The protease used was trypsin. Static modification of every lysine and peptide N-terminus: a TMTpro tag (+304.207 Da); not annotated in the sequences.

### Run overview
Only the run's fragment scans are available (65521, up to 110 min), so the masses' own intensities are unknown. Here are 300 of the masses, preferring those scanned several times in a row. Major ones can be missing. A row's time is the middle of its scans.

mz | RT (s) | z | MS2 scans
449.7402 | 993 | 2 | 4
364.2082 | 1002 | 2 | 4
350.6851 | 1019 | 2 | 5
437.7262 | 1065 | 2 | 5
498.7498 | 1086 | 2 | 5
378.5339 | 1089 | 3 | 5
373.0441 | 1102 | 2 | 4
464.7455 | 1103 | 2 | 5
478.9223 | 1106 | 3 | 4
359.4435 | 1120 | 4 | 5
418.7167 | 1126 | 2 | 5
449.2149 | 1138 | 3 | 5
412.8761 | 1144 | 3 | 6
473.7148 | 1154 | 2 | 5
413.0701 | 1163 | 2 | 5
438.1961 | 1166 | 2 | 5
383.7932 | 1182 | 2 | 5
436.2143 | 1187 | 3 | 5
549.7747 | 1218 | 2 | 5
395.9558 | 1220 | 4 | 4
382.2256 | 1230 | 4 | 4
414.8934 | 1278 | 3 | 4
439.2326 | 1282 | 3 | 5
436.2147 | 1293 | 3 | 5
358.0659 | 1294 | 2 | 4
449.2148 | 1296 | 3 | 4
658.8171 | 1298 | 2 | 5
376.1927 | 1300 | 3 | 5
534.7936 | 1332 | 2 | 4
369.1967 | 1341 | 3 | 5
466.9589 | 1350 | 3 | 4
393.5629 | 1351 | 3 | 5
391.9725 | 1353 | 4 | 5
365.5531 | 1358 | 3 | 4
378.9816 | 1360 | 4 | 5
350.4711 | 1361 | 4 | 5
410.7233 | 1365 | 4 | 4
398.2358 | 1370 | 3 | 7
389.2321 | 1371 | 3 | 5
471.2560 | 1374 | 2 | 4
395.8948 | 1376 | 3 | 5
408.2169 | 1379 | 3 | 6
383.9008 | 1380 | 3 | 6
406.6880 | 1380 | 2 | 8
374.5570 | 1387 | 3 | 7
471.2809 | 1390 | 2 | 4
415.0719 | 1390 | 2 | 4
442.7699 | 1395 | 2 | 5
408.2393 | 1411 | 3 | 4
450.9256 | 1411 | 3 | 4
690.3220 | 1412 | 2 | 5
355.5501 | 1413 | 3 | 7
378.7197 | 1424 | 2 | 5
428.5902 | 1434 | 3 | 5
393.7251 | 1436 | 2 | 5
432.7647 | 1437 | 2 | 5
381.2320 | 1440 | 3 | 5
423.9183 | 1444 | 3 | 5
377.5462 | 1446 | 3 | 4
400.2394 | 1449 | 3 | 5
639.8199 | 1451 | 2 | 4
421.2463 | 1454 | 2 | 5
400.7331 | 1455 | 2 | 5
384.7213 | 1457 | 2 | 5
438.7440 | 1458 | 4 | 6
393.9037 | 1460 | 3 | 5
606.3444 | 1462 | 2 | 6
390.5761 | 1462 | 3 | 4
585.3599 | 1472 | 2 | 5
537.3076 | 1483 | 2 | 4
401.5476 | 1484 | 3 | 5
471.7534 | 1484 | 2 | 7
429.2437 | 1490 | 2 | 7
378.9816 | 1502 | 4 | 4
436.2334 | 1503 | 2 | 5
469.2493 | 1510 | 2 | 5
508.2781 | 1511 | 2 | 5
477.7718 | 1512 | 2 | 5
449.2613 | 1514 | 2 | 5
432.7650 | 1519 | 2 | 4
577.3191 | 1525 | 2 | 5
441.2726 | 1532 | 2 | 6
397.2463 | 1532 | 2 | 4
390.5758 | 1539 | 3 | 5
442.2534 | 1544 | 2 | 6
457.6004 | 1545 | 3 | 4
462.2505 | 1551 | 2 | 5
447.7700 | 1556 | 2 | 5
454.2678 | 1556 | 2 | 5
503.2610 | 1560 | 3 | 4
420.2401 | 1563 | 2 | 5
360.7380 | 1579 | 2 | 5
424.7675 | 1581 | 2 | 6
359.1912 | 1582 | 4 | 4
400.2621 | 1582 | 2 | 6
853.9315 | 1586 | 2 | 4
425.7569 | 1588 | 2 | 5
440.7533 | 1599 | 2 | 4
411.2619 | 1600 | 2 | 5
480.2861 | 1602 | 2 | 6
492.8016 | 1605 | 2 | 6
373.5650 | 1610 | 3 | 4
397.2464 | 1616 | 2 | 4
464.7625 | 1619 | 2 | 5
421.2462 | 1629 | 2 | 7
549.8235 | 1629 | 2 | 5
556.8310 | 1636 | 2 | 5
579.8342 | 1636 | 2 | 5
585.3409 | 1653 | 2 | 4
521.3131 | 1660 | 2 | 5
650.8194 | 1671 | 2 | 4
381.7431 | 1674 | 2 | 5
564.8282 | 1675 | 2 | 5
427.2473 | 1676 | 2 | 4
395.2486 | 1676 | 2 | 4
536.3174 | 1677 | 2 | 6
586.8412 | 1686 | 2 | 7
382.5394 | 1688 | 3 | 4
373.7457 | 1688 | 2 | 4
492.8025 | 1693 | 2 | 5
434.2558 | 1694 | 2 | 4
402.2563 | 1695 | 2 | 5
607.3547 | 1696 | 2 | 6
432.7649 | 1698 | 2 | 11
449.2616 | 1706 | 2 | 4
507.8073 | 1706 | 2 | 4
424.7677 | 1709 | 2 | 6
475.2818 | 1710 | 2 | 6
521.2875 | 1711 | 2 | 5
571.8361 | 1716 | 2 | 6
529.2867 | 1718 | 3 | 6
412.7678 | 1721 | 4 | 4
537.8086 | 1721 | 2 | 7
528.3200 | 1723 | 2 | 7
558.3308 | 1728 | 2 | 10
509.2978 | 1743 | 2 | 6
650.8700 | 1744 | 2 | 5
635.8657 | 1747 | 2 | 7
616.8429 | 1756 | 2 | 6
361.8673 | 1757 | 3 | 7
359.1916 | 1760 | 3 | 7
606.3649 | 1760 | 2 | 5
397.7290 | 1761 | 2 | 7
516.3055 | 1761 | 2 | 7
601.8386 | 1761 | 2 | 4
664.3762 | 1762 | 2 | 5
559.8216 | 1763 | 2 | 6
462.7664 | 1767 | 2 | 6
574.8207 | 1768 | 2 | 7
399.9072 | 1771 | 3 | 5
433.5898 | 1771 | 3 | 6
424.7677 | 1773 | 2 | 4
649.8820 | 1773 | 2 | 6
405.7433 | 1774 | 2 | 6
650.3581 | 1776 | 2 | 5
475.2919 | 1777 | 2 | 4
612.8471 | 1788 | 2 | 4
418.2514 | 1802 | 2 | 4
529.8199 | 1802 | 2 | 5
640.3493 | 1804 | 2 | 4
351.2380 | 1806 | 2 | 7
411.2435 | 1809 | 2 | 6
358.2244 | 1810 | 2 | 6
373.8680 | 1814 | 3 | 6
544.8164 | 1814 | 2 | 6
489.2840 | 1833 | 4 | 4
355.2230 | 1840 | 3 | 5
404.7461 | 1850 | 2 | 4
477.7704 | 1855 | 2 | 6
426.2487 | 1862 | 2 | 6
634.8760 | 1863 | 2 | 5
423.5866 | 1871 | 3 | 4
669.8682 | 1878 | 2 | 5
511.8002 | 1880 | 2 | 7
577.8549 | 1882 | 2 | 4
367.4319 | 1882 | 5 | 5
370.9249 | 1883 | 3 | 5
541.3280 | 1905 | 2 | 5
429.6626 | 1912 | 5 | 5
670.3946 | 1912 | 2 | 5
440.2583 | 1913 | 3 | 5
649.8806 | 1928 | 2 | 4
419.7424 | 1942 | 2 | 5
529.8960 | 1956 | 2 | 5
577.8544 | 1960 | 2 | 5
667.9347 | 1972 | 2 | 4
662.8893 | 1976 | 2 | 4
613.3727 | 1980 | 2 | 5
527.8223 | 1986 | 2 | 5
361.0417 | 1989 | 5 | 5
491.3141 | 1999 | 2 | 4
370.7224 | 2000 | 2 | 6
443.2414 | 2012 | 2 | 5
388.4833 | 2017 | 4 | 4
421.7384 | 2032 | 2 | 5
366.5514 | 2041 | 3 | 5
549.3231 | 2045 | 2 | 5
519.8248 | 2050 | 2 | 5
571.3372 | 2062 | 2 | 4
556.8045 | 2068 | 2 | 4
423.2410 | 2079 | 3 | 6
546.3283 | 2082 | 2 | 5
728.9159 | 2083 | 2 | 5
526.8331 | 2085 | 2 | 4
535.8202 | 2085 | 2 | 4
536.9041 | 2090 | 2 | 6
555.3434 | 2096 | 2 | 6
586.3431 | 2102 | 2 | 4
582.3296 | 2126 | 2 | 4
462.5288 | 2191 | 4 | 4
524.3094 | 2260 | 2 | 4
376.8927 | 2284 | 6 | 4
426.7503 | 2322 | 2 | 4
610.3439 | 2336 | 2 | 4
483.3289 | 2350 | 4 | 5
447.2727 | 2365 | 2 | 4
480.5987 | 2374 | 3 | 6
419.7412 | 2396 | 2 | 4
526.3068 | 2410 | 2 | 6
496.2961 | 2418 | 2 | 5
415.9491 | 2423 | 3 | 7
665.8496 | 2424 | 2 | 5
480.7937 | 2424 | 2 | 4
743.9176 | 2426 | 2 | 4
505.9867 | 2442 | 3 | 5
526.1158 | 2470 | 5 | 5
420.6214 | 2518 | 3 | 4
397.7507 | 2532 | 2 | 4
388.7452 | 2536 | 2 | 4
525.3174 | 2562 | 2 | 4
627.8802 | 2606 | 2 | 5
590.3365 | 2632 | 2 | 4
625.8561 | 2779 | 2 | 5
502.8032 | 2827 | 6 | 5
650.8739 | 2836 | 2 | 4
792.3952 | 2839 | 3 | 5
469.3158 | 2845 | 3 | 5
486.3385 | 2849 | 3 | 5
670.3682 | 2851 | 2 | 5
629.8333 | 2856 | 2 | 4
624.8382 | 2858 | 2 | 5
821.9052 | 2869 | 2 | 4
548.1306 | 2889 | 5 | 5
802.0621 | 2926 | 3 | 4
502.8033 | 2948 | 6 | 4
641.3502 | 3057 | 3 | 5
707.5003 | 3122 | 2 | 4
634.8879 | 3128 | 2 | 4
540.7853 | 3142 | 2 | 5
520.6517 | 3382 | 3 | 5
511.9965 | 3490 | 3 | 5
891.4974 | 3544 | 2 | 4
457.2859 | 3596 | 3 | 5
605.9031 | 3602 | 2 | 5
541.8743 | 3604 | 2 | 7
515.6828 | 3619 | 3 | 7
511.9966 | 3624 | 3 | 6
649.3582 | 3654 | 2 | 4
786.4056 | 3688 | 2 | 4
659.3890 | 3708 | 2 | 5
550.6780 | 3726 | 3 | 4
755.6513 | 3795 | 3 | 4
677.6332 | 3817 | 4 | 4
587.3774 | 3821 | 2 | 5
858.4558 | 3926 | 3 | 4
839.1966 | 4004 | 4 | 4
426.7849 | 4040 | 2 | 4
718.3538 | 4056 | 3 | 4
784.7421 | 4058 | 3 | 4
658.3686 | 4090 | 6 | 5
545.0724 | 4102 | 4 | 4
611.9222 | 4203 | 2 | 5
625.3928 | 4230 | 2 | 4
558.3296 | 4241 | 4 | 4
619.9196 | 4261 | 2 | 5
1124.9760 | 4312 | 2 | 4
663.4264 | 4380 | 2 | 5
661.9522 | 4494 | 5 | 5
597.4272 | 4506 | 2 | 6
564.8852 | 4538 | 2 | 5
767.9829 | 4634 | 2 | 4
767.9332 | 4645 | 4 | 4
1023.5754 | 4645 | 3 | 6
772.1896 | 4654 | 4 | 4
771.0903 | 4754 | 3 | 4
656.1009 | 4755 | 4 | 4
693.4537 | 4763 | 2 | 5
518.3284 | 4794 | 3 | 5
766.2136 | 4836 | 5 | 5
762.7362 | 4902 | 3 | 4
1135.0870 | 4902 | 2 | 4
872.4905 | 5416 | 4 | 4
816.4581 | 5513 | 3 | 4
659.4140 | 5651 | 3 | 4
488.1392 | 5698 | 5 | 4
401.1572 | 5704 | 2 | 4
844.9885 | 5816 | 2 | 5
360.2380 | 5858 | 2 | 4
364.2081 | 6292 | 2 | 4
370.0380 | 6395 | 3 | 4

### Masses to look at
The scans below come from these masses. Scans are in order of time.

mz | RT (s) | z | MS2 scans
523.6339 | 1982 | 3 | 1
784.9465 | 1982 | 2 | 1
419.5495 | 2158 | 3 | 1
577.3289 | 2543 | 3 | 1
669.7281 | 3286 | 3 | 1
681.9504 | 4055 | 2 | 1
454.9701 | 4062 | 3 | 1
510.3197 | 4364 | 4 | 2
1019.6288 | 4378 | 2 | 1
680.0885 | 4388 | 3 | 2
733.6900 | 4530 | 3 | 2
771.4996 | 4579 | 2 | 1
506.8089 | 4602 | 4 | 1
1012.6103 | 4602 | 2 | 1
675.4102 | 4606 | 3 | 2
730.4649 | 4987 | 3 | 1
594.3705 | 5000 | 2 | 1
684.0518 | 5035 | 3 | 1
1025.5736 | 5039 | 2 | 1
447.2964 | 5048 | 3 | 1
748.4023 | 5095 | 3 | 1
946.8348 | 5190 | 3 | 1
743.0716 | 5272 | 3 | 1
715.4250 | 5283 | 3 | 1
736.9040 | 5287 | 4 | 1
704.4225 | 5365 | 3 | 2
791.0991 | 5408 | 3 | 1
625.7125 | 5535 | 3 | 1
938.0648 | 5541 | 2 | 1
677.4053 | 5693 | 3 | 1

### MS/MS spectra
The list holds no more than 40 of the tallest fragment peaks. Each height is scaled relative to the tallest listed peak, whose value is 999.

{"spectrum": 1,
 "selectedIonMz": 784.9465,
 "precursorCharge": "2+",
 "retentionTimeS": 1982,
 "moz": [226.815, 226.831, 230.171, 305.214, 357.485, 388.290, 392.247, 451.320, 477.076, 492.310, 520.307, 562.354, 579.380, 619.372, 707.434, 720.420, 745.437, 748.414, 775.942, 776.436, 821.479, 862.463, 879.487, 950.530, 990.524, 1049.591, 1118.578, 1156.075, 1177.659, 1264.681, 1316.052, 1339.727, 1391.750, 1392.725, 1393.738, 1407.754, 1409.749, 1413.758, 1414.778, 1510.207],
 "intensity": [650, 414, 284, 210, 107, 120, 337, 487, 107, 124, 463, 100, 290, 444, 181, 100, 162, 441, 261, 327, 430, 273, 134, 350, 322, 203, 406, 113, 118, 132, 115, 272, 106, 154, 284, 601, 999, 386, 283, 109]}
Call: SQVENQQK (99%)
Matched peaks: {"cleaved tag": 305.214, "b1+": 392.247, "y1+": 451.320, "a2+": 492.310, "b2+": 520.307, "y2-NH3+": 562.354, "y2+": 579.380, "b3+": 619.372, "y3+": 707.434, "a4+": 720.420, "b4+": 748.414, "prec-H2O++": 775.942, "prec-NH3++": 776.436, "y4+": 821.479, "b5+": 862.463, "y5+": 950.530, "b6+": 990.524, "y6+": 1049.591, "b7+": 1118.578, "y7+": 1177.659}

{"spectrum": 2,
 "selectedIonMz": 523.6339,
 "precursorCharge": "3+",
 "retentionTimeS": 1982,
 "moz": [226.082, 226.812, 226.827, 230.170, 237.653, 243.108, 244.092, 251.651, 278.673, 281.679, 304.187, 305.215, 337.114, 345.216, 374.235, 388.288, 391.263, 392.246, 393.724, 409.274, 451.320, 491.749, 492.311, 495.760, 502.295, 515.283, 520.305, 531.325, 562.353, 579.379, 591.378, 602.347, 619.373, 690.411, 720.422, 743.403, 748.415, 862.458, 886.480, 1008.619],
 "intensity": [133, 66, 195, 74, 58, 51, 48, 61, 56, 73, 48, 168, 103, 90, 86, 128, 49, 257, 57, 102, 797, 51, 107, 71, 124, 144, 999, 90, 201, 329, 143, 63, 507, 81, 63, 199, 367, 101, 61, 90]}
The same neutral mass as scan 1, at another charge and at about the same time. The peaks in common include that scan's b1+, b2+, b3+, b4+, b5+, y1+ and y2+.
Call: SQVENQQK (99%)
Matched peaks: {"int(EN-H2O)": 226.082, "int(NQ)": 243.108, "int(EN)": 244.092, "y2-NH3++": 281.679, "cleaved tag": 305.215, "b1+": 392.246, "y1+": 451.320, "a2+": 492.311, "b2-H2O+": 502.295, "b2+": 520.305, "y2-NH3+": 562.353, "y2+": 579.379, "a3+": 591.378, "b3-NH3+": 602.347, "b3+": 619.373, "y3-NH3+": 690.411, "a4+": 720.422, "b4+": 748.415, "b5+": 862.458}

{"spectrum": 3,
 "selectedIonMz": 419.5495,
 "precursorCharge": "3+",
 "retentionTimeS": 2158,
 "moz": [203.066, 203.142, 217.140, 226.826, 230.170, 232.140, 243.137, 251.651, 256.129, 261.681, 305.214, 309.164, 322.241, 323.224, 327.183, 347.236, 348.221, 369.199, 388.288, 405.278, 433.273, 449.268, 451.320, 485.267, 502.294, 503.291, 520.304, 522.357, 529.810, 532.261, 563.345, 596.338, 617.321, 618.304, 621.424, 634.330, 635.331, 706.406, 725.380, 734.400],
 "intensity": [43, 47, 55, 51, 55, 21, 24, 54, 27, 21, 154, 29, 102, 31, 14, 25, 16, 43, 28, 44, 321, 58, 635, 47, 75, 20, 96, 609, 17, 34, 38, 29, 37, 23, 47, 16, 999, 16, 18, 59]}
Call: SGFQ[Deamidated]YHGR (70%)
Matched peaks: {"y2+": 232.140, "cleaved tag": 305.214, "y3+": 369.199, "b2+": 449.268, "y4+": 532.261, "b3+": 596.338, "b4+": 725.380}

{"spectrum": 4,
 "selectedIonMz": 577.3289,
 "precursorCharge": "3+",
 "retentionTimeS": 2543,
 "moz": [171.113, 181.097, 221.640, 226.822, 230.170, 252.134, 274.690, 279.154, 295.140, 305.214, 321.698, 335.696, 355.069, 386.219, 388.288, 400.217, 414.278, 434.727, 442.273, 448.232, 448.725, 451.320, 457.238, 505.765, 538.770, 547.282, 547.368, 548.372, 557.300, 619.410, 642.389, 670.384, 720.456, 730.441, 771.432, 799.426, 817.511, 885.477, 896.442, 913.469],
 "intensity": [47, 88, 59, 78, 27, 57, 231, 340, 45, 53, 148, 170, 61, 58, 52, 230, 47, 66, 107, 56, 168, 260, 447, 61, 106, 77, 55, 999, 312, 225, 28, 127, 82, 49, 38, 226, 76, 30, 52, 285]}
Call: HDLENPTAPK (99%)
Matched peaks: {"b1++": 221.640, "y2++": 274.690, "b2++": 279.154, "cleaved tag": 305.214, "b3++": 335.696, "b4++": 400.217, "a1+": 414.278, "b1+": 442.273, "b5-H2O++": 448.232, "b5-NH3++": 448.725, "y1+": 451.320, "b5++": 457.238, "b6++": 505.765, "b7-H2O++": 547.282, "y2+": 548.372, "b2+": 557.300, "y3+": 619.410, "a3+": 642.389, "b3+": 670.384, "y4+": 720.456, "a4+": 771.432, "b4+": 799.426, "y5+": 817.511, "a5+": 885.477, "b5-NH3+": 896.442, "b5+": 913.469}

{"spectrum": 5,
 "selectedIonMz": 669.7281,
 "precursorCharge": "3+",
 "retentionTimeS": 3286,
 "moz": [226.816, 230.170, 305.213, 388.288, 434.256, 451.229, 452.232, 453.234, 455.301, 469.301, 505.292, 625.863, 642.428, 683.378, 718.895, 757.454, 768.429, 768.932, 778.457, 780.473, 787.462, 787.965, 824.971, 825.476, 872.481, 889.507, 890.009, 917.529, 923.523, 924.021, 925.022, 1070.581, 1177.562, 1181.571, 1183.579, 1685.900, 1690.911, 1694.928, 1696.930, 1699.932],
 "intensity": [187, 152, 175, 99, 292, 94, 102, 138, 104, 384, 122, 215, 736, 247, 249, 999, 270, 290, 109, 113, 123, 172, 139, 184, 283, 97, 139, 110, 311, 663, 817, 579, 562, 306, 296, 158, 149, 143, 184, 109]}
Call: EAKPTN[Deamidated]DAVLIAR (99%)
Matched peaks: {"cleaved tag": 305.213, "b1+": 434.256, "y4-NH3+": 455.301, "b3++": 469.301, "b2+": 505.292, "b6++": 625.863, "y6+": 642.428, "b7++": 683.378, "b8++": 718.895, "y7+": 757.454, "b9++": 768.429, "b9++ iso1": 768.932, "y12-H2O++": 778.457, "y12++": 787.462, "y12++ iso1": 787.965, "b10++": 824.971, "b10++ iso1": 825.476, "y8+": 872.481, "y10+": 1070.581}

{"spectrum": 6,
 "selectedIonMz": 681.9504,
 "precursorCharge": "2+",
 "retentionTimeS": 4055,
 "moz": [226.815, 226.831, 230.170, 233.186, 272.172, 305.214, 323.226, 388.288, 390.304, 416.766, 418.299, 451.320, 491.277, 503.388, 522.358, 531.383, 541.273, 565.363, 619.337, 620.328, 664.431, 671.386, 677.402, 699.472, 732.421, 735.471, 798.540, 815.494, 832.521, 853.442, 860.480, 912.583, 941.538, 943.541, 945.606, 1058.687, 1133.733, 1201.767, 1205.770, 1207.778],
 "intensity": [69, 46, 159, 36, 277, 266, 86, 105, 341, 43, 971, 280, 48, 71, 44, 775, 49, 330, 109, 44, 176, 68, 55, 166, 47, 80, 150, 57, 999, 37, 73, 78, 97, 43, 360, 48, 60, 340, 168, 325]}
Call: ILPAVNK (99%)
Matched peaks: {"cleaved tag": 305.214, "a1+": 390.304, "y5++": 416.766, "b1+": 418.299, "y1+": 451.320, "a2+": 503.388, "b2+": 531.383, "y2+": 565.363, "y3+": 664.431, "b4+": 699.472, "y4+": 735.471, "b5+": 798.540, "y5-NH3+": 815.494, "y5+": 832.521, "b6+": 912.583, "y6+": 945.606}

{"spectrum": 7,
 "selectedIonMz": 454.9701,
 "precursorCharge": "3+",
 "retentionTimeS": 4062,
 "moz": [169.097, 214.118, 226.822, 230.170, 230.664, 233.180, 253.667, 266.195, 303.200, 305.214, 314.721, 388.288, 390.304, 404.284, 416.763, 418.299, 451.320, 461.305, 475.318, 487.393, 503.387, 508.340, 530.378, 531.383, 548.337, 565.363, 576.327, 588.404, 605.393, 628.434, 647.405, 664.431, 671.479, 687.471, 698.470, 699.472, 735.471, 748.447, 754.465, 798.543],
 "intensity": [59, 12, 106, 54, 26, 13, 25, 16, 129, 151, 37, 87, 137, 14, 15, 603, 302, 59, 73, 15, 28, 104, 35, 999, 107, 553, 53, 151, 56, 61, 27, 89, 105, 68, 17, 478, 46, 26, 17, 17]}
The same neutral mass as scan 6, in a different charge state and at about the same time. The peaks in common include that scan's b2+, b4+, b5+, y1+, y2+, y3+, y4+ and y5++.
Call: ILPAVNK (99%)
Matched peaks: {"int(PA)": 169.097, "int(VN)": 214.118, "cleaved tag": 305.214, "a1+": 390.304, "y5++": 416.763, "b1+": 418.299, "y1+": 451.320, "a2+": 503.387, "b2+": 531.383, "y2-NH3+": 548.337, "y2+": 565.363, "b3+": 628.434, "y3-NH3+": 647.405, "y3+": 664.431, "a4+": 671.479, "b4+": 699.472, "y4+": 735.471, "b5+": 798.543}

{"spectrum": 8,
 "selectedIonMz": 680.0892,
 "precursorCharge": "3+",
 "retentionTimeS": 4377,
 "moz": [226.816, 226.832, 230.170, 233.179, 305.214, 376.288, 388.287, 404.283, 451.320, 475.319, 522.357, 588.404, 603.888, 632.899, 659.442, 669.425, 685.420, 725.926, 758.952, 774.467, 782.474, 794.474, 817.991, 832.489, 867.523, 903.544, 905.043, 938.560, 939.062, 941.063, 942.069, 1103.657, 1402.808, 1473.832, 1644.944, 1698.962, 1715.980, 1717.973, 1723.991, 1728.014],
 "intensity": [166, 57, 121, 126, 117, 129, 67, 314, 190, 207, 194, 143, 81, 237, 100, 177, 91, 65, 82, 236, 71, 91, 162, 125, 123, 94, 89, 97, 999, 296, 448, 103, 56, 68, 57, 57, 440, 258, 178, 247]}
Call: VALADKYFAK (99%)
Matched peaks: {"cleaved tag": 305.214, "a1+": 376.288, "b1+": 404.283, "y1+": 451.320, "b2+": 475.319, "y2+": 522.357, "b3+": 588.404, "b6++": 603.888, "y5++": 632.899, "b4+": 659.442, "y3+": 669.425, "b7++": 685.420, "y7++": 725.926, "b8++": 758.952, "b5+": 774.467, "y8++": 782.474, "b9++": 794.474, "y9++": 817.991, "y4+": 832.489}

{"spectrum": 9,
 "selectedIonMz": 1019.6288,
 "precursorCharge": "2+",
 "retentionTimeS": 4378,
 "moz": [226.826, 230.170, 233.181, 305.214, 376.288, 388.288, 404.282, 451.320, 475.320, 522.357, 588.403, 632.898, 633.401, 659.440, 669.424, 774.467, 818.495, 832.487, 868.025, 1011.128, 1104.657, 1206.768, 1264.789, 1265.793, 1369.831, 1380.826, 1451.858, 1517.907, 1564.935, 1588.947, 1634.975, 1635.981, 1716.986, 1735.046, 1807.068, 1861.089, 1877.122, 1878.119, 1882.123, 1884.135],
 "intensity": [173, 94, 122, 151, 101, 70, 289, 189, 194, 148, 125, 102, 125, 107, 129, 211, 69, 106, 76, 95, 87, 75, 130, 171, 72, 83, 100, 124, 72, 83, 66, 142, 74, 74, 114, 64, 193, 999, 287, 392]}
Same neutral mass as scan 8, at another charge and at about the same time. The peaks in common include scan 8's b3+, b4+, b5+, y1+, y2+, y3+, y4+ and y5++.
Call: VALADKYFAK (99%)
Matched peaks: {"cleaved tag": 305.214, "a1+": 376.288, "b1+": 404.282, "y1+": 451.320, "b2+": 475.320, "y2+": 522.357, "b3+": 588.403, "y5++": 632.898, "y5++ iso1": 633.401, "b4+": 659.440, "y3+": 669.424, "b5+": 774.467, "y4+": 832.487, "b6+": 1206.768, "y5+": 1264.789, "y5+ iso1": 1265.793, "b7+": 1369.831, "y9+": 1634.975}

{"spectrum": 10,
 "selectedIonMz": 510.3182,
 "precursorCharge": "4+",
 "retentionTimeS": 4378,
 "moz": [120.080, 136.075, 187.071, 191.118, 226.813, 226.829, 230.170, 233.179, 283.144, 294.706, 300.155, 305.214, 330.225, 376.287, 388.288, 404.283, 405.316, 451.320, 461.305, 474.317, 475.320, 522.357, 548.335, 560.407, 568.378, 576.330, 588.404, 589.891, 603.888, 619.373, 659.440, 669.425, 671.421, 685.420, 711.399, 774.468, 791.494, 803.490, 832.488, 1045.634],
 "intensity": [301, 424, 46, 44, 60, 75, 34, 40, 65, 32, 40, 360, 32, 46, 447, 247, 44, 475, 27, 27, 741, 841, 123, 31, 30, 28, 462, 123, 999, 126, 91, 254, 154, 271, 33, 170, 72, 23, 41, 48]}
The same neutral mass as scan 9, at another charge and at about the same time. Recurring here: that scan's b2+, b3+, b4+, b5+, y1+, y2+, y3+ and y4+.
Call: VALADKYFAK (99%)
Matched peaks: {"immonium F": 120.080, "immonium Y": 136.075, "int(AD)": 187.071, "int(LAD)": 300.155, "cleaved tag": 305.214, "a1+": 376.287, "b1+": 404.283, "y1+": 451.320, "b2+": 475.320, "y2+": 522.357, "int(DK)": 548.335, "a3+": 560.407, "b3+": 588.404, "b6++": 603.888, "int(ADK)": 619.373, "b4+": 659.440, "y3+": 669.425, "b7++": 685.420, "int(DKY)": 711.399, "b5+": 774.468, "y4+": 832.488}

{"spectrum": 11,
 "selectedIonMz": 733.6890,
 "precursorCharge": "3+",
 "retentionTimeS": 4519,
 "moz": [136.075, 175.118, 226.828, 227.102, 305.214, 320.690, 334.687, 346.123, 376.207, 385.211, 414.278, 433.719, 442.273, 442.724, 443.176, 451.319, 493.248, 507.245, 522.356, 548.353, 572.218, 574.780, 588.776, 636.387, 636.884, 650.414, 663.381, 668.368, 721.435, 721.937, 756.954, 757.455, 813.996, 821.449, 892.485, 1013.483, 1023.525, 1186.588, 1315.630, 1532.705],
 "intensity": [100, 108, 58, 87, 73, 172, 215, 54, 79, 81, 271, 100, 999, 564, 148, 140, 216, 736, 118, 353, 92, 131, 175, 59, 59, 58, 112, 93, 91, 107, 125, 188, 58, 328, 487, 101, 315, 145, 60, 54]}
Call: HPETDEYMASADLFLR (90%)
Matched peaks: {"immonium Y": 136.075, "y1+": 175.118, "int(PE)": 227.102, "cleaved tag": 305.214, "b3++": 334.687, "int(ETD)": 346.123, "b4-H2O++": 376.207, "b4++": 385.211, "a1+": 414.278, "b5-H2O++": 433.719, "b1+": 442.273, "b5++": 442.724, "int(PETD)": 443.176, "b6++": 507.245, "y4+": 548.353, "int(PETDE)": 572.218, "b7++": 588.776, "y5+": 663.381, "b3+": 668.368, "y7+": 821.449, "y8+": 892.485, "b6+": 1013.483, "y9+": 1023.525, "y10+": 1186.588, "y11+": 1315.630}

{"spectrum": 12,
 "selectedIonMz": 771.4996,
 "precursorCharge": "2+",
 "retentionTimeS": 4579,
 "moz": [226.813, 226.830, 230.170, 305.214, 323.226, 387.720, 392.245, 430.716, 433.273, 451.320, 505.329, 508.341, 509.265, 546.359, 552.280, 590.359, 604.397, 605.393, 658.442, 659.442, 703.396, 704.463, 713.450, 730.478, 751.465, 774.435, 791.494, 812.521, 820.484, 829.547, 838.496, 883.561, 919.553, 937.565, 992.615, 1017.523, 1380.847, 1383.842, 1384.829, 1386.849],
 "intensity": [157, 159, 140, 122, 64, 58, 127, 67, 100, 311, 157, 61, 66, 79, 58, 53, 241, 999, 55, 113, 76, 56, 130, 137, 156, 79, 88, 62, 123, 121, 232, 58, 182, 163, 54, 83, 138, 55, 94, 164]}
Call: QILAVYVK (99%)
Matched peaks: {"cleaved tag": 305.214, "b1+": 433.273, "y1+": 451.320, "b2+": 546.359, "b3+": 659.442, "y3+": 713.450, "b4+": 730.478, "y4+": 812.521, "b5+": 829.547, "y5+": 883.561, "b6+": 992.615}
Likely co-fragmented peptide: SLVFSVPGK [z=2] - b2+ 505.329, y2+ 508.341, b3+ 604.397, y3+ 605.393, y4+ 704.463, b4+ 751.465, y5+ 791.494, b5+ 838.496, b6+ 937.565

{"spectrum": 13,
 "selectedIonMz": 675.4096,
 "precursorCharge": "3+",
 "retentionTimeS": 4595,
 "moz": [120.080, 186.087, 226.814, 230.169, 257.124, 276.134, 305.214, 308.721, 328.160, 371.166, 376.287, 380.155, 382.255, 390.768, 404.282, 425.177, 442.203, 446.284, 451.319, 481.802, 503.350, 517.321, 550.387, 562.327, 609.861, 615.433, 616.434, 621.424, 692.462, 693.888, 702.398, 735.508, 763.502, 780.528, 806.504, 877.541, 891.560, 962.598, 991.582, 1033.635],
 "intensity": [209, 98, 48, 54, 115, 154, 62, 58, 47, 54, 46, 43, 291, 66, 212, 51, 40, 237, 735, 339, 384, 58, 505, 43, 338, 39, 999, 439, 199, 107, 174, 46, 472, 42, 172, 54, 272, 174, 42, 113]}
Call: VVLFQAANANAAVK (99%)
Matched peaks: {"immonium F": 120.080, "int(AN)": 186.087, "int(AAN)": 257.124, "int(FQ)": 276.134, "cleaved tag": 305.214, "int(AANA)": 328.160, "int(ANAN)": 371.166, "a1+": 376.287, "b1+": 404.282, "y1+": 451.319, "b2+": 503.350, "y2+": 550.387, "b3+": 616.434, "y3+": 621.424, "y4+": 692.462, "a4+": 735.508, "b4+": 763.502, "y5+": 806.504, "y6+": 877.541, "b5+": 891.560, "b6+": 962.598, "y7+": 991.582, "b7+": 1033.635}

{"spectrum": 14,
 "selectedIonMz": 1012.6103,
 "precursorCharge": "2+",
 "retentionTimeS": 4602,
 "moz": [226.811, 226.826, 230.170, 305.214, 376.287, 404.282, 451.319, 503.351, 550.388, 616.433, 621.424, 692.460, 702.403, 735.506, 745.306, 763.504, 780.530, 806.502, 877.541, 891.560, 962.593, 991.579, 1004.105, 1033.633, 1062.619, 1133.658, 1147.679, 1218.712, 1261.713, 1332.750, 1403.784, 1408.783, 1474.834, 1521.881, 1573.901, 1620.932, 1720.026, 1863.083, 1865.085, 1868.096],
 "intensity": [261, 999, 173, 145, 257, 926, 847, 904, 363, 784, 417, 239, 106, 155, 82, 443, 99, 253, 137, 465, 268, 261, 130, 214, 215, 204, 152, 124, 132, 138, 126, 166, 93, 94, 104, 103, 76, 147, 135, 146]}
Same neutral mass as scan 13, in a different charge state and at about the same time. The peaks in common include that scan's b7+, y1+, y2+, y3+, y4+, y5+, y6+ and y7+.
Call: VVLFQAANANAAVK (99%)
Matched peaks: {"cleaved tag": 305.214, "a1+": 376.287, "b1+": 404.282, "y1+": 451.319, "b2+": 503.351, "y2+": 550.388, "b3+": 616.433, "y3+": 621.424, "y4+": 692.460, "a4+": 735.506, "b4+": 763.504, "y5+": 806.502, "y6+": 877.541, "b5+": 891.560, "b6+": 962.593, "y7+": 991.579, "prec-NH3++": 1004.105, "b7+": 1033.633, "y8+": 1062.619, "y9+": 1133.658, "b8+": 1147.679, "b9+": 1218.712, "y10+": 1261.713, "b10+": 1332.750, "b11+": 1403.784, "y11+": 1408.783, "b12+": 1474.834, "y12+": 1521.881, "b13+": 1573.901, "y13+": 1620.932}

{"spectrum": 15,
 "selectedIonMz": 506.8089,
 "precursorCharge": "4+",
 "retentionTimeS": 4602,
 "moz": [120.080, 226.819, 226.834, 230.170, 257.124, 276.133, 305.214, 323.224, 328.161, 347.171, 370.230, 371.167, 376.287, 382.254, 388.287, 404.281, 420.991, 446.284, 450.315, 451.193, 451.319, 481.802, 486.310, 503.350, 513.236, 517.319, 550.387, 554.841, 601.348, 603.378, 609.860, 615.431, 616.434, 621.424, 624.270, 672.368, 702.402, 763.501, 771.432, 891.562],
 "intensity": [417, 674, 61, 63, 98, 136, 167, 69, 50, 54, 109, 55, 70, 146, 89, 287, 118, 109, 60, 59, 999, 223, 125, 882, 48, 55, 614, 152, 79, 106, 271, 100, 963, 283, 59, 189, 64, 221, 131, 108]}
Same neutral mass as scan 14, at another charge and at about the same time. The peaks in common include scan 14's b1+, b2+, b3+, b4+, b5+, y1+, y2+ and y3+.
Call: VVLFQAANANAAVK (99%)
Matched peaks: {"immonium F": 120.080, "int(AAN)": 257.124, "int(FQ)": 276.133, "cleaved tag": 305.214, "int(AANA)": 328.161, "int(FQA)": 347.171, "int(ANAN)": 371.167, "a1+": 376.287, "b1+": 404.281, "y1+": 451.319, "b2+": 503.350, "y2+": 550.387, "b3+": 616.434, "y3+": 621.424, "b4+": 763.501, "b5+": 891.562}

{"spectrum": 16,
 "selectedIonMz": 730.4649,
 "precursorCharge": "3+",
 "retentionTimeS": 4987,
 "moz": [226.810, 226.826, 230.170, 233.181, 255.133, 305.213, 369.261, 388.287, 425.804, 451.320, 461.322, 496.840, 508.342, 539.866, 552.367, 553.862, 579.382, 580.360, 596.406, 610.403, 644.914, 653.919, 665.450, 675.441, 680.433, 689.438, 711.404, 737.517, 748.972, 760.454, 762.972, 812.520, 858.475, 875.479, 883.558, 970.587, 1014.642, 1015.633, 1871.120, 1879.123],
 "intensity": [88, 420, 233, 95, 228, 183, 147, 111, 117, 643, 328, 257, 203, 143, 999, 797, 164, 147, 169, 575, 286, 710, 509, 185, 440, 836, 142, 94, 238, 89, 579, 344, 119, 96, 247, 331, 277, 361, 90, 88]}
Call: KLAANLSAFITK (99%)
Matched peaks: {"cleaved tag": 305.213, "b1++": 369.261, "b2++": 425.804, "y1+": 451.320, "b3++": 461.322, "b4++": 496.840, "y2+": 552.367, "b5++": 553.862, "b6++": 610.403, "b7-H2O++": 644.914, "b7++": 653.919, "y3+": 665.450, "b8-H2O++": 680.433, "b8++": 689.438, "b1+": 737.517, "b9++": 762.972, "y4+": 812.520, "y5+": 883.558, "y6+": 970.587}

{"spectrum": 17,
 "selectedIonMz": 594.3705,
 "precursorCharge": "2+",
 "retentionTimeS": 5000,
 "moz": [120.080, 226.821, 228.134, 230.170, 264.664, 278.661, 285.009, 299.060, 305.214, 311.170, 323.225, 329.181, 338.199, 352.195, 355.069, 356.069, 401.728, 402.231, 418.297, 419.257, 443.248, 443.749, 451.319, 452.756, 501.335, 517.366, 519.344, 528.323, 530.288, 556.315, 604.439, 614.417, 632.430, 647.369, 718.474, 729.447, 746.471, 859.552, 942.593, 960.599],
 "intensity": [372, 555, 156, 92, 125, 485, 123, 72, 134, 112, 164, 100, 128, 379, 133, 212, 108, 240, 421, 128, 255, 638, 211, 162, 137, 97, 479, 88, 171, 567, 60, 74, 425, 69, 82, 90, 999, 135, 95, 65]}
Call: unknown

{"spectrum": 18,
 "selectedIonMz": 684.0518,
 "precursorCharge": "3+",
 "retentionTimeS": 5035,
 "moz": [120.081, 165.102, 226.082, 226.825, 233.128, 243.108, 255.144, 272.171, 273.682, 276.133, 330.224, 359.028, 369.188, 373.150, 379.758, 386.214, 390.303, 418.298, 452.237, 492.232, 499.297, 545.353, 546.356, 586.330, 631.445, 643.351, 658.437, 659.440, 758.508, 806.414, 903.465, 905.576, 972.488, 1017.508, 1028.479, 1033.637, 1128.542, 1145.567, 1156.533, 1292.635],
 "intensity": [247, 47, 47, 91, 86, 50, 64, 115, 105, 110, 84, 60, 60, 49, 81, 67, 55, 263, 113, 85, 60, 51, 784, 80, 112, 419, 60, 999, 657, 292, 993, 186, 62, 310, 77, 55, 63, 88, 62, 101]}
Call: IQIVFQNPYGSLNPR (99%)
Matched peaks: {"immonium F": 120.081, "int(QN)": 243.108, "y2-NH3+": 255.144, "y2+": 272.171, "int(FQ)": 276.133, "y3-NH3+": 369.188, "y3+": 386.214, "a1+": 390.303, "b1+": 418.298, "y8++": 452.237, "y4+": 499.297, "b2+": 546.356, "y5+": 586.330, "a3+": 631.445, "y6+": 643.351, "b3+": 659.440, "b4+": 758.508, "y7+": 806.414, "y8+": 903.465, "b5+": 905.576, "y9+": 1017.508, "b6+": 1033.637, "y10-NH3+": 1128.542, "y10+": 1145.567, "y11+": 1292.635}

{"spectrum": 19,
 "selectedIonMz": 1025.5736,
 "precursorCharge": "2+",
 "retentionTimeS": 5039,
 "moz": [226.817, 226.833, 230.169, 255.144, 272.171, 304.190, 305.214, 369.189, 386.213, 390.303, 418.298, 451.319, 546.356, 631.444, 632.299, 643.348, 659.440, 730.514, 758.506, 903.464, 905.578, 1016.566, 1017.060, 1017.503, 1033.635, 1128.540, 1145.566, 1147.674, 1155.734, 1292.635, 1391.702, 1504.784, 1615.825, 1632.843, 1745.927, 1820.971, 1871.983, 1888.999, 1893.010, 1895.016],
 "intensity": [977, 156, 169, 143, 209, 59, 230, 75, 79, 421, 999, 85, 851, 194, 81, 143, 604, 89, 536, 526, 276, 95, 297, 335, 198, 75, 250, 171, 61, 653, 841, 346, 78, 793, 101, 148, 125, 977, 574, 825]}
Same neutral mass as scan 18, in a different charge state and at about the same time. Shared peaks include that scan's b6+, y2+, y3+, y6+, y8+, y9+, y10+ and y11+.
Call: IQIVFQNPYGSLNPR (99%)
Matched peaks: {"y2-NH3+": 255.144, "y2+": 272.171, "cleaved tag": 305.214, "y3-NH3+": 369.189, "y3+": 386.213, "a1+": 390.303, "b1+": 418.298, "b2+": 546.356, "a3+": 631.444, "int(PYGSLN)": 632.299, "y6+": 643.348, "b3+": 659.440, "a4+": 730.514, "b4+": 758.506, "y8+": 903.464, "b5+": 905.578, "prec-H2O++": 1016.566, "prec-NH3++": 1017.060, "y9+": 1017.503, "b6+": 1033.635, "y10-NH3+": 1128.540, "y10+": 1145.566, "b7+": 1147.674, "y11+": 1292.635, "y12+": 1391.702, "y13+": 1504.784, "y14-NH3+": 1615.825, "y14+": 1632.843}

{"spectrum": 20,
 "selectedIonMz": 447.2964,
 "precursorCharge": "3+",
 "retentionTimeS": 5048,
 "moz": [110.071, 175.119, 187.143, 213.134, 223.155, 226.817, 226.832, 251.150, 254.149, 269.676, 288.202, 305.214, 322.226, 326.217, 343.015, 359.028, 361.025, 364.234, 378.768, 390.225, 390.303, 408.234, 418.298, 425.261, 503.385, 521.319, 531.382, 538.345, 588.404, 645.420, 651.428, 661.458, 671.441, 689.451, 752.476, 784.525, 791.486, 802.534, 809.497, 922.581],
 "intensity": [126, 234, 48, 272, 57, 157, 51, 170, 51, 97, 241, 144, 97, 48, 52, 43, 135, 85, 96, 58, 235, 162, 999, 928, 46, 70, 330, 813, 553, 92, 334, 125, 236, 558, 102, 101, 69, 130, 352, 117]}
Call: LLGTLIHLR (99%)
Matched peaks: {"immonium H": 110.071, "y1+": 175.119, "y3++": 213.134, "int(IH-CO)": 223.155, "int(IH)": 251.150, "y4++": 269.676, "y2+": 288.202, "cleaved tag": 305.214, "y5++": 326.217, "int(LIH)": 364.234, "a1+": 390.303, "y3-NH3+": 408.234, "b1+": 418.298, "y3+": 425.261, "a2+": 503.385, "y4-NH3+": 521.319, "b2+": 531.382, "y4+": 538.345, "b3+": 588.404, "y5+": 651.428, "a4+": 661.458, "b4-H2O+": 671.441, "b4+": 689.451, "y6+": 752.476, "b5-H2O+": 784.525, "y7-H2O+": 791.486, "b5+": 802.534, "y7+": 809.497, "y8+": 922.581}

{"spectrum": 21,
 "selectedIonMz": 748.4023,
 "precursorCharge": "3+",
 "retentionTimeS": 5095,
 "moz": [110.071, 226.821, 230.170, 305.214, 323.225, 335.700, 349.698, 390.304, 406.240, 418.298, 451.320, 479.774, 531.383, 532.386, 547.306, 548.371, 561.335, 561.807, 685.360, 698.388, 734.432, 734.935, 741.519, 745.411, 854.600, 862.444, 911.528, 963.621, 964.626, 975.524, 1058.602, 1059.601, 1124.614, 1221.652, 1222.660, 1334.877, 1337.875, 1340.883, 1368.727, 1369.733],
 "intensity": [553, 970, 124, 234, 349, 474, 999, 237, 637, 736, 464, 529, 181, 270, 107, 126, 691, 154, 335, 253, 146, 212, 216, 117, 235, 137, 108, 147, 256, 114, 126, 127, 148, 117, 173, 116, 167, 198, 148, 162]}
Call: ANAHIFYFLLPTM[Oxidation]QTR (90%)
Matched peaks: {"immonium H": 110.071, "cleaved tag": 305.214, "b4++": 349.698, "b5++": 406.240, "b6++": 479.774, "b3+": 561.335, "y9++": 561.807, "y6-CH4SO+": 685.360, "b4+": 698.388, "y7+": 862.444, "y8-CH4SO+": 911.528, "y8+": 975.524, "y9-CH4SO+": 1058.602, "y9-CH4SO+ iso1": 1059.601, "y10-CH4SO+": 1221.652, "y10-CH4SO+ iso1": 1222.660, "y11-CH4SO+": 1368.727, "y11-CH4SO+ iso1": 1369.733}

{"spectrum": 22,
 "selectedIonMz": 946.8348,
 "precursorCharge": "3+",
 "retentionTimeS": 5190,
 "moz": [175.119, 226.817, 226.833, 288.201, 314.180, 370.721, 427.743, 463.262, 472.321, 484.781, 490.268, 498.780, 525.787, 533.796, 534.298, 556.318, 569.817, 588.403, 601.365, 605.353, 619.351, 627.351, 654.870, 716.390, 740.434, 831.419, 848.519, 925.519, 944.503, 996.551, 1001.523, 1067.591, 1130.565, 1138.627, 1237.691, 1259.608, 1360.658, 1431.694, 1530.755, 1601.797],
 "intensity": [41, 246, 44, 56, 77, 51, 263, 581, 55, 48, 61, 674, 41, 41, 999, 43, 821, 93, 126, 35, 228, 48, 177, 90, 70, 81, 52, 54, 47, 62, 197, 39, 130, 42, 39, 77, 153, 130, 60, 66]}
Call: HNALNAAAAVAVATEEGIDDEAILR (99%)
Matched peaks: {"y1+": 175.119, "y2+": 288.201, "b3++": 314.180, "b4++": 370.721, "b5++": 427.743, "b6++": 463.262, "y4+": 472.321, "b7-NH3++": 490.268, "b7++": 498.780, "b8-NH3++": 525.787, "b8++": 534.298, "b2+": 556.318, "b9++": 569.817, "y5+": 601.365, "b10++": 619.351, "b3+": 627.351, "b11++": 654.870, "y6+": 716.390, "b4+": 740.434, "y7+": 831.419, "b6+": 925.519, "y8+": 944.503, "b7+": 996.551, "y9+": 1001.523, "b8+": 1067.591, "y10+": 1130.565, "b9+": 1138.627, "b10+": 1237.691, "y11+": 1259.608, "y12+": 1360.658, "y13+": 1431.694, "y14+": 1530.755, "y15+": 1601.797}

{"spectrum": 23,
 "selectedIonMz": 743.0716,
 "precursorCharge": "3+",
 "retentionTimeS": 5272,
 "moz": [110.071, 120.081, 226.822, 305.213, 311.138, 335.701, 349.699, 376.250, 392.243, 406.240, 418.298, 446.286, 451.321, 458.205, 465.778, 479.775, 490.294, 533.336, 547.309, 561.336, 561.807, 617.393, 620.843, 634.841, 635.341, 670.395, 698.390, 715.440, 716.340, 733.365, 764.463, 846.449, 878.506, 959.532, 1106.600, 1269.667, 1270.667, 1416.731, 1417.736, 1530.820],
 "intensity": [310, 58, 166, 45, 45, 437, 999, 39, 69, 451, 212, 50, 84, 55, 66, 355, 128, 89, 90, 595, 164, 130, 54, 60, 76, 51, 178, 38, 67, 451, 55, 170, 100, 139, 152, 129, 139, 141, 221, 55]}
Compared with scan 21, this peptide measures about 15.99 Da lighter. Shared peaks include scan 21's b3+, b4+, b4++, b5++ and b6++. Shifted by that mass: scan 21's y7+ to 846.449, y8+ to 959.532.
Call: ANAHIFYFLLPTMQTR (99%)
Matched peaks: {"immonium H": 110.071, "immonium F": 120.081, "cleaved tag": 305.213, "int(FY)": 311.138, "b4++": 349.699, "b1+": 376.250, "b5++": 406.240, "int(FYF)": 458.205, "b6++": 479.775, "b2+": 490.294, "a3+": 533.336, "b3+": 561.336, "b8++": 634.841, "y10++": 635.341, "a4+": 670.395, "b4+": 698.390, "y6-NH3+": 716.340, "y6+": 733.365, "y7+": 846.449, "y8+": 959.532, "y9+": 1106.600, "y10+": 1269.667, "y10+ iso1": 1270.667, "y11+": 1416.731, "y11+ iso1": 1417.736}

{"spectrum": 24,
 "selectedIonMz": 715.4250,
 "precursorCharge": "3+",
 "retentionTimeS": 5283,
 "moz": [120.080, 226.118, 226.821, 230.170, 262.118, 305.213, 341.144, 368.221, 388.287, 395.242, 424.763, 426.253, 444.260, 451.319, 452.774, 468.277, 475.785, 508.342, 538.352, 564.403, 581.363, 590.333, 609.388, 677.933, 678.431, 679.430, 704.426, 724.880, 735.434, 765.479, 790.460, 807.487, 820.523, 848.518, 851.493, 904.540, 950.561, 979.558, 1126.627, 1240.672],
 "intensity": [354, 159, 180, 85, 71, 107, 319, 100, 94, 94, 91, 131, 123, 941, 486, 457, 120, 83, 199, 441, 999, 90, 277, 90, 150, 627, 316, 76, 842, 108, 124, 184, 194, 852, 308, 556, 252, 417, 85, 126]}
Call: TALNFVQTLSGVASK (99%)
Matched peaks: {"immonium F": 120.080, "cleaved tag": 305.213, "y1+": 451.319, "y2+": 538.352, "y3+": 609.388, "b4+": 704.426, "y5+": 765.479, "b5+": 851.493, "b6+": 950.561}
Likely co-fragmented peptide: YLPGIMFNPQDIK [z=3] - y2+ 564.403, b2+ 581.363, y3+ 679.430, b4+ 735.434, y4+ 807.487, b5+ 848.518, y5+ 904.540, b6+ 979.558, b7+ 1126.627, b8+ 1240.672

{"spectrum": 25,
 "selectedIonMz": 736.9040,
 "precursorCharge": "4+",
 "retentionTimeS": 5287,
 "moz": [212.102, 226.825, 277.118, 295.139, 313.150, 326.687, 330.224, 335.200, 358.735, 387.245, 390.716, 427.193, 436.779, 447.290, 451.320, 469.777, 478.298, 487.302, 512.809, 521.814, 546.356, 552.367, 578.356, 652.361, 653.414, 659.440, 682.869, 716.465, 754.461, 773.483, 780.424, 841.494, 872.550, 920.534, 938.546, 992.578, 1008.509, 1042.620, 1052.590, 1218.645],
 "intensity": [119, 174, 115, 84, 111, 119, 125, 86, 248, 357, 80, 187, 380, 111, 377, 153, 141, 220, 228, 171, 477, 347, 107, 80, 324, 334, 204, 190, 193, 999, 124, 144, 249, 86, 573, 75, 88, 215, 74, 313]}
Call: AAVLGGVTSIFEMPNTNPSTTTK (99%)
Matched peaks: {"int(PN)": 212.102, "int(FE)": 277.118, "int(PNT-H2O)": 295.139, "int(PNT)": 313.150, "int(PNTN)": 427.193, "b2+": 447.290, "y1+": 451.320, "y6++": 469.777, "b3+": 546.356, "y2+": 552.367, "y3+": 653.414, "b4+": 659.440, "y10++": 682.869, "b5+": 716.465, "y4+": 754.461, "b6+": 773.483, "y5+": 841.494, "b7+": 872.550, "y6-H2O+": 920.534, "y6+": 938.546, "b9-H2O+": 1042.620, "y7+": 1052.590}
Likely co-fragmented peptide: SLM[Oxidation]QLVPIYVLSANGER [z=3] - b3+ 652.361, b4+ 780.424, b6+ 992.578, y9+ 1008.509, y11+ 1218.645

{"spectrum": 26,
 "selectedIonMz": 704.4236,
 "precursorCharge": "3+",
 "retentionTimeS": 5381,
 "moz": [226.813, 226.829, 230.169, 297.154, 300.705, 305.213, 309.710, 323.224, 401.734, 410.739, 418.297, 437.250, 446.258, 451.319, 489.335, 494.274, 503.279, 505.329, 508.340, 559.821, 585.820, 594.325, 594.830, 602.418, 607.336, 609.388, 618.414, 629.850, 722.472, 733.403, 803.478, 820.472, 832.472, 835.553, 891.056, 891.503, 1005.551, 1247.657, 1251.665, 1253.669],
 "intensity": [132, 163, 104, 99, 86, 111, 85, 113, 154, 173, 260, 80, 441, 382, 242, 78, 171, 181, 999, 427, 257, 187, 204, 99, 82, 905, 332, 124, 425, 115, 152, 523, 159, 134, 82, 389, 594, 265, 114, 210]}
Call: LSLSDANLSALLTGK (99%)
Matched peaks: {"cleaved tag": 305.213, "b1+": 418.297, "y1+": 451.319, "b2+": 505.329, "y2+": 508.340, "y3+": 609.388, "b3+": 618.414, "y4+": 722.472, "b5+": 820.472, "y5+": 835.553, "b6+": 891.503, "b7+": 1005.551}

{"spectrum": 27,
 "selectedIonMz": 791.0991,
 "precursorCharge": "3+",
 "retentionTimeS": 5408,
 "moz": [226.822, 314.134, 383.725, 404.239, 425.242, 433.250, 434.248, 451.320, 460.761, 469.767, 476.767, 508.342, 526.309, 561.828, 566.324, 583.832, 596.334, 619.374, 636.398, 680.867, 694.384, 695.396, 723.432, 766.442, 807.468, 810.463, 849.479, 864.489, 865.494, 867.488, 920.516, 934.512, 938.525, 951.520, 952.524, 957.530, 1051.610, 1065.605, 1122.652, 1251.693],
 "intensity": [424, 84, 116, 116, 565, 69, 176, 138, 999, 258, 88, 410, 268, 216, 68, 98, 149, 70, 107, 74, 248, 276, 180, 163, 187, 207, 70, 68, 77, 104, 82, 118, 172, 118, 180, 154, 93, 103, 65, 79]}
Call: GAYVATALAEYFSSQGK (99%)
Matched peaks: {"y1+": 451.320, "y2+": 508.342, "b3+": 596.334, "y3-NH3+": 619.374, "y3+": 636.398, "y4+": 723.432, "b5+": 766.442, "y5+": 810.463, "b6-H2O+": 849.479, "b6+": 867.488, "b7-H2O+": 920.516, "b7+": 938.525, "y6+": 957.530, "b8+": 1051.610, "b9+": 1122.652, "b10+": 1251.693}

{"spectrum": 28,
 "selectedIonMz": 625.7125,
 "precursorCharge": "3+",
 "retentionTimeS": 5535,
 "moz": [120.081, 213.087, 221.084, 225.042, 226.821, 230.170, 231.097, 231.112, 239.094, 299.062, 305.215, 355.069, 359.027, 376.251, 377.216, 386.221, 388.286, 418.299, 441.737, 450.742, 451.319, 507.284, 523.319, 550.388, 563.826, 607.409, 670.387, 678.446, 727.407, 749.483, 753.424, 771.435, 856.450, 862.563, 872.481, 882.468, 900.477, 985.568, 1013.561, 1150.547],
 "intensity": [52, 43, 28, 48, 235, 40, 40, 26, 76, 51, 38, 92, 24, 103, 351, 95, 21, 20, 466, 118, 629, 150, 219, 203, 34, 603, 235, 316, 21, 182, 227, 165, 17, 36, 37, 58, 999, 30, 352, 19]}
Call: AFFTELLAAGVK (99%)
Matched peaks: {"immonium F": 120.081, "int(TE-H2O)": 213.087, "int(TE)": 231.097, "cleaved tag": 305.215, "b1+": 376.251, "y1+": 451.319, "b2+": 523.319, "y2+": 550.388, "y3+": 607.409, "b3+": 670.387, "y4+": 678.446, "y5+": 749.483, "b4-H2O+": 753.424, "b4+": 771.435, "y6+": 862.563, "a5+": 872.481, "b5-H2O+": 882.468, "b5+": 900.477, "a6+": 985.568, "b6+": 1013.561}

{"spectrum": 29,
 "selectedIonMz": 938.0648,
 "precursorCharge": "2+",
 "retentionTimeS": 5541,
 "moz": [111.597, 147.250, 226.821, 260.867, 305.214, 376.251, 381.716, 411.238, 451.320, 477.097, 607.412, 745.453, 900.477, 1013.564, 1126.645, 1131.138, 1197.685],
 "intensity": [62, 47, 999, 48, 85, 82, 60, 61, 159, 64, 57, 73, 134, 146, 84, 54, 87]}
The same neutral mass as scan 28, in a different charge state and at about the same time. Shared peaks include scan 28's b1+, b5+, b6+, y1+ and y3+.
Call: AFFTELLAAGVK (99%)
Matched peaks: {"cleaved tag": 305.214, "b1+": 376.251, "y1+": 451.320, "y3+": 607.412, "b5+": 900.477, "b6+": 1013.564, "b7+": 1126.645, "b8+": 1197.685}

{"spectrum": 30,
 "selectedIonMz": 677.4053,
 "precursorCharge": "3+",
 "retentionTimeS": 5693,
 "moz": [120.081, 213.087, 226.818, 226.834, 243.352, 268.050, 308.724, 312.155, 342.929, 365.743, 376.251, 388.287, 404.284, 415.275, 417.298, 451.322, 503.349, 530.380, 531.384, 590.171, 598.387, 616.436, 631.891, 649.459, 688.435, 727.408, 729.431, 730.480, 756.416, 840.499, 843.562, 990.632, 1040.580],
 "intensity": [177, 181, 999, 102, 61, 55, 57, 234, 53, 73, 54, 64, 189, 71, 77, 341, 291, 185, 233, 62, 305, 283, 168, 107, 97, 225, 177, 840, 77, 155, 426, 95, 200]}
Call: VVLNIFPDVMFK (99%)
Matched peaks: {"immonium F": 120.081, "int(PD)": 213.087, "int(PDV)": 312.155, "b1+": 404.284, "y1+": 451.322, "b2+": 503.349, "y2+": 598.387, "b3+": 616.436, "y3+": 729.431, "b4+": 730.480, "b5+": 843.562, "b6+": 990.632, "y6+": 1040.580}

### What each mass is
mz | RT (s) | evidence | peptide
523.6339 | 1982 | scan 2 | SQVENQQK
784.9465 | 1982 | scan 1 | SQVENQQK
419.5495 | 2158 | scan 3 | SGFQ[Deamidated]YHGR (uncertain)
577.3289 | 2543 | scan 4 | HDLENPTAPK
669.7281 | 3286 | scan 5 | EAKPTN[Deamidated]DAVLIAR
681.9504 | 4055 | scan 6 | ILPAVNK
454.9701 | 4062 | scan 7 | ILPAVNK
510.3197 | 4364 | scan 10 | VALADKYFAK
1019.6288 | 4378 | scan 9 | VALADKYFAK
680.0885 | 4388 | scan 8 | VALADKYFAK
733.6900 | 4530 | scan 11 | HPETDEYMASADLFLR
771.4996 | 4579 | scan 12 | QILAVYVK
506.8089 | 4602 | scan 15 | VVLFQAANANAAVK
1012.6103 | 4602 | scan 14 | VVLFQAANANAAVK
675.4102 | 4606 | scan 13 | VVLFQAANANAAVK
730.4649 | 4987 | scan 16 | KLAANLSAFITK
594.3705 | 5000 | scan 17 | no label
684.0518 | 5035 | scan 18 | IQIVFQNPYGSLNPR
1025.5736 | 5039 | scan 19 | IQIVFQNPYGSLNPR
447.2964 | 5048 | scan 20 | LLGTLIHLR
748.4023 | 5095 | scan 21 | ANAHIFYFLLPTM[Oxidation]QTR
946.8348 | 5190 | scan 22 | HNALNAAAAVAVATEEGIDDEAILR
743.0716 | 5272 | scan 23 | ANAHIFYFLLPTMQTR
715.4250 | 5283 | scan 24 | TALNFVQTLSGVASK
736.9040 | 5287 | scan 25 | AAVLGGVTSIFEMPNTNPSTTTK
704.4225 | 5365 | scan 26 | LSLSDANLSALLTGK
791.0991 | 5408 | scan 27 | GAYVATALAEYFSSQGK
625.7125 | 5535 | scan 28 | AFFTELLAAGVK
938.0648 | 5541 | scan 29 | AFFTELLAAGVK
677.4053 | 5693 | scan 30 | VVLNIFPDVMFK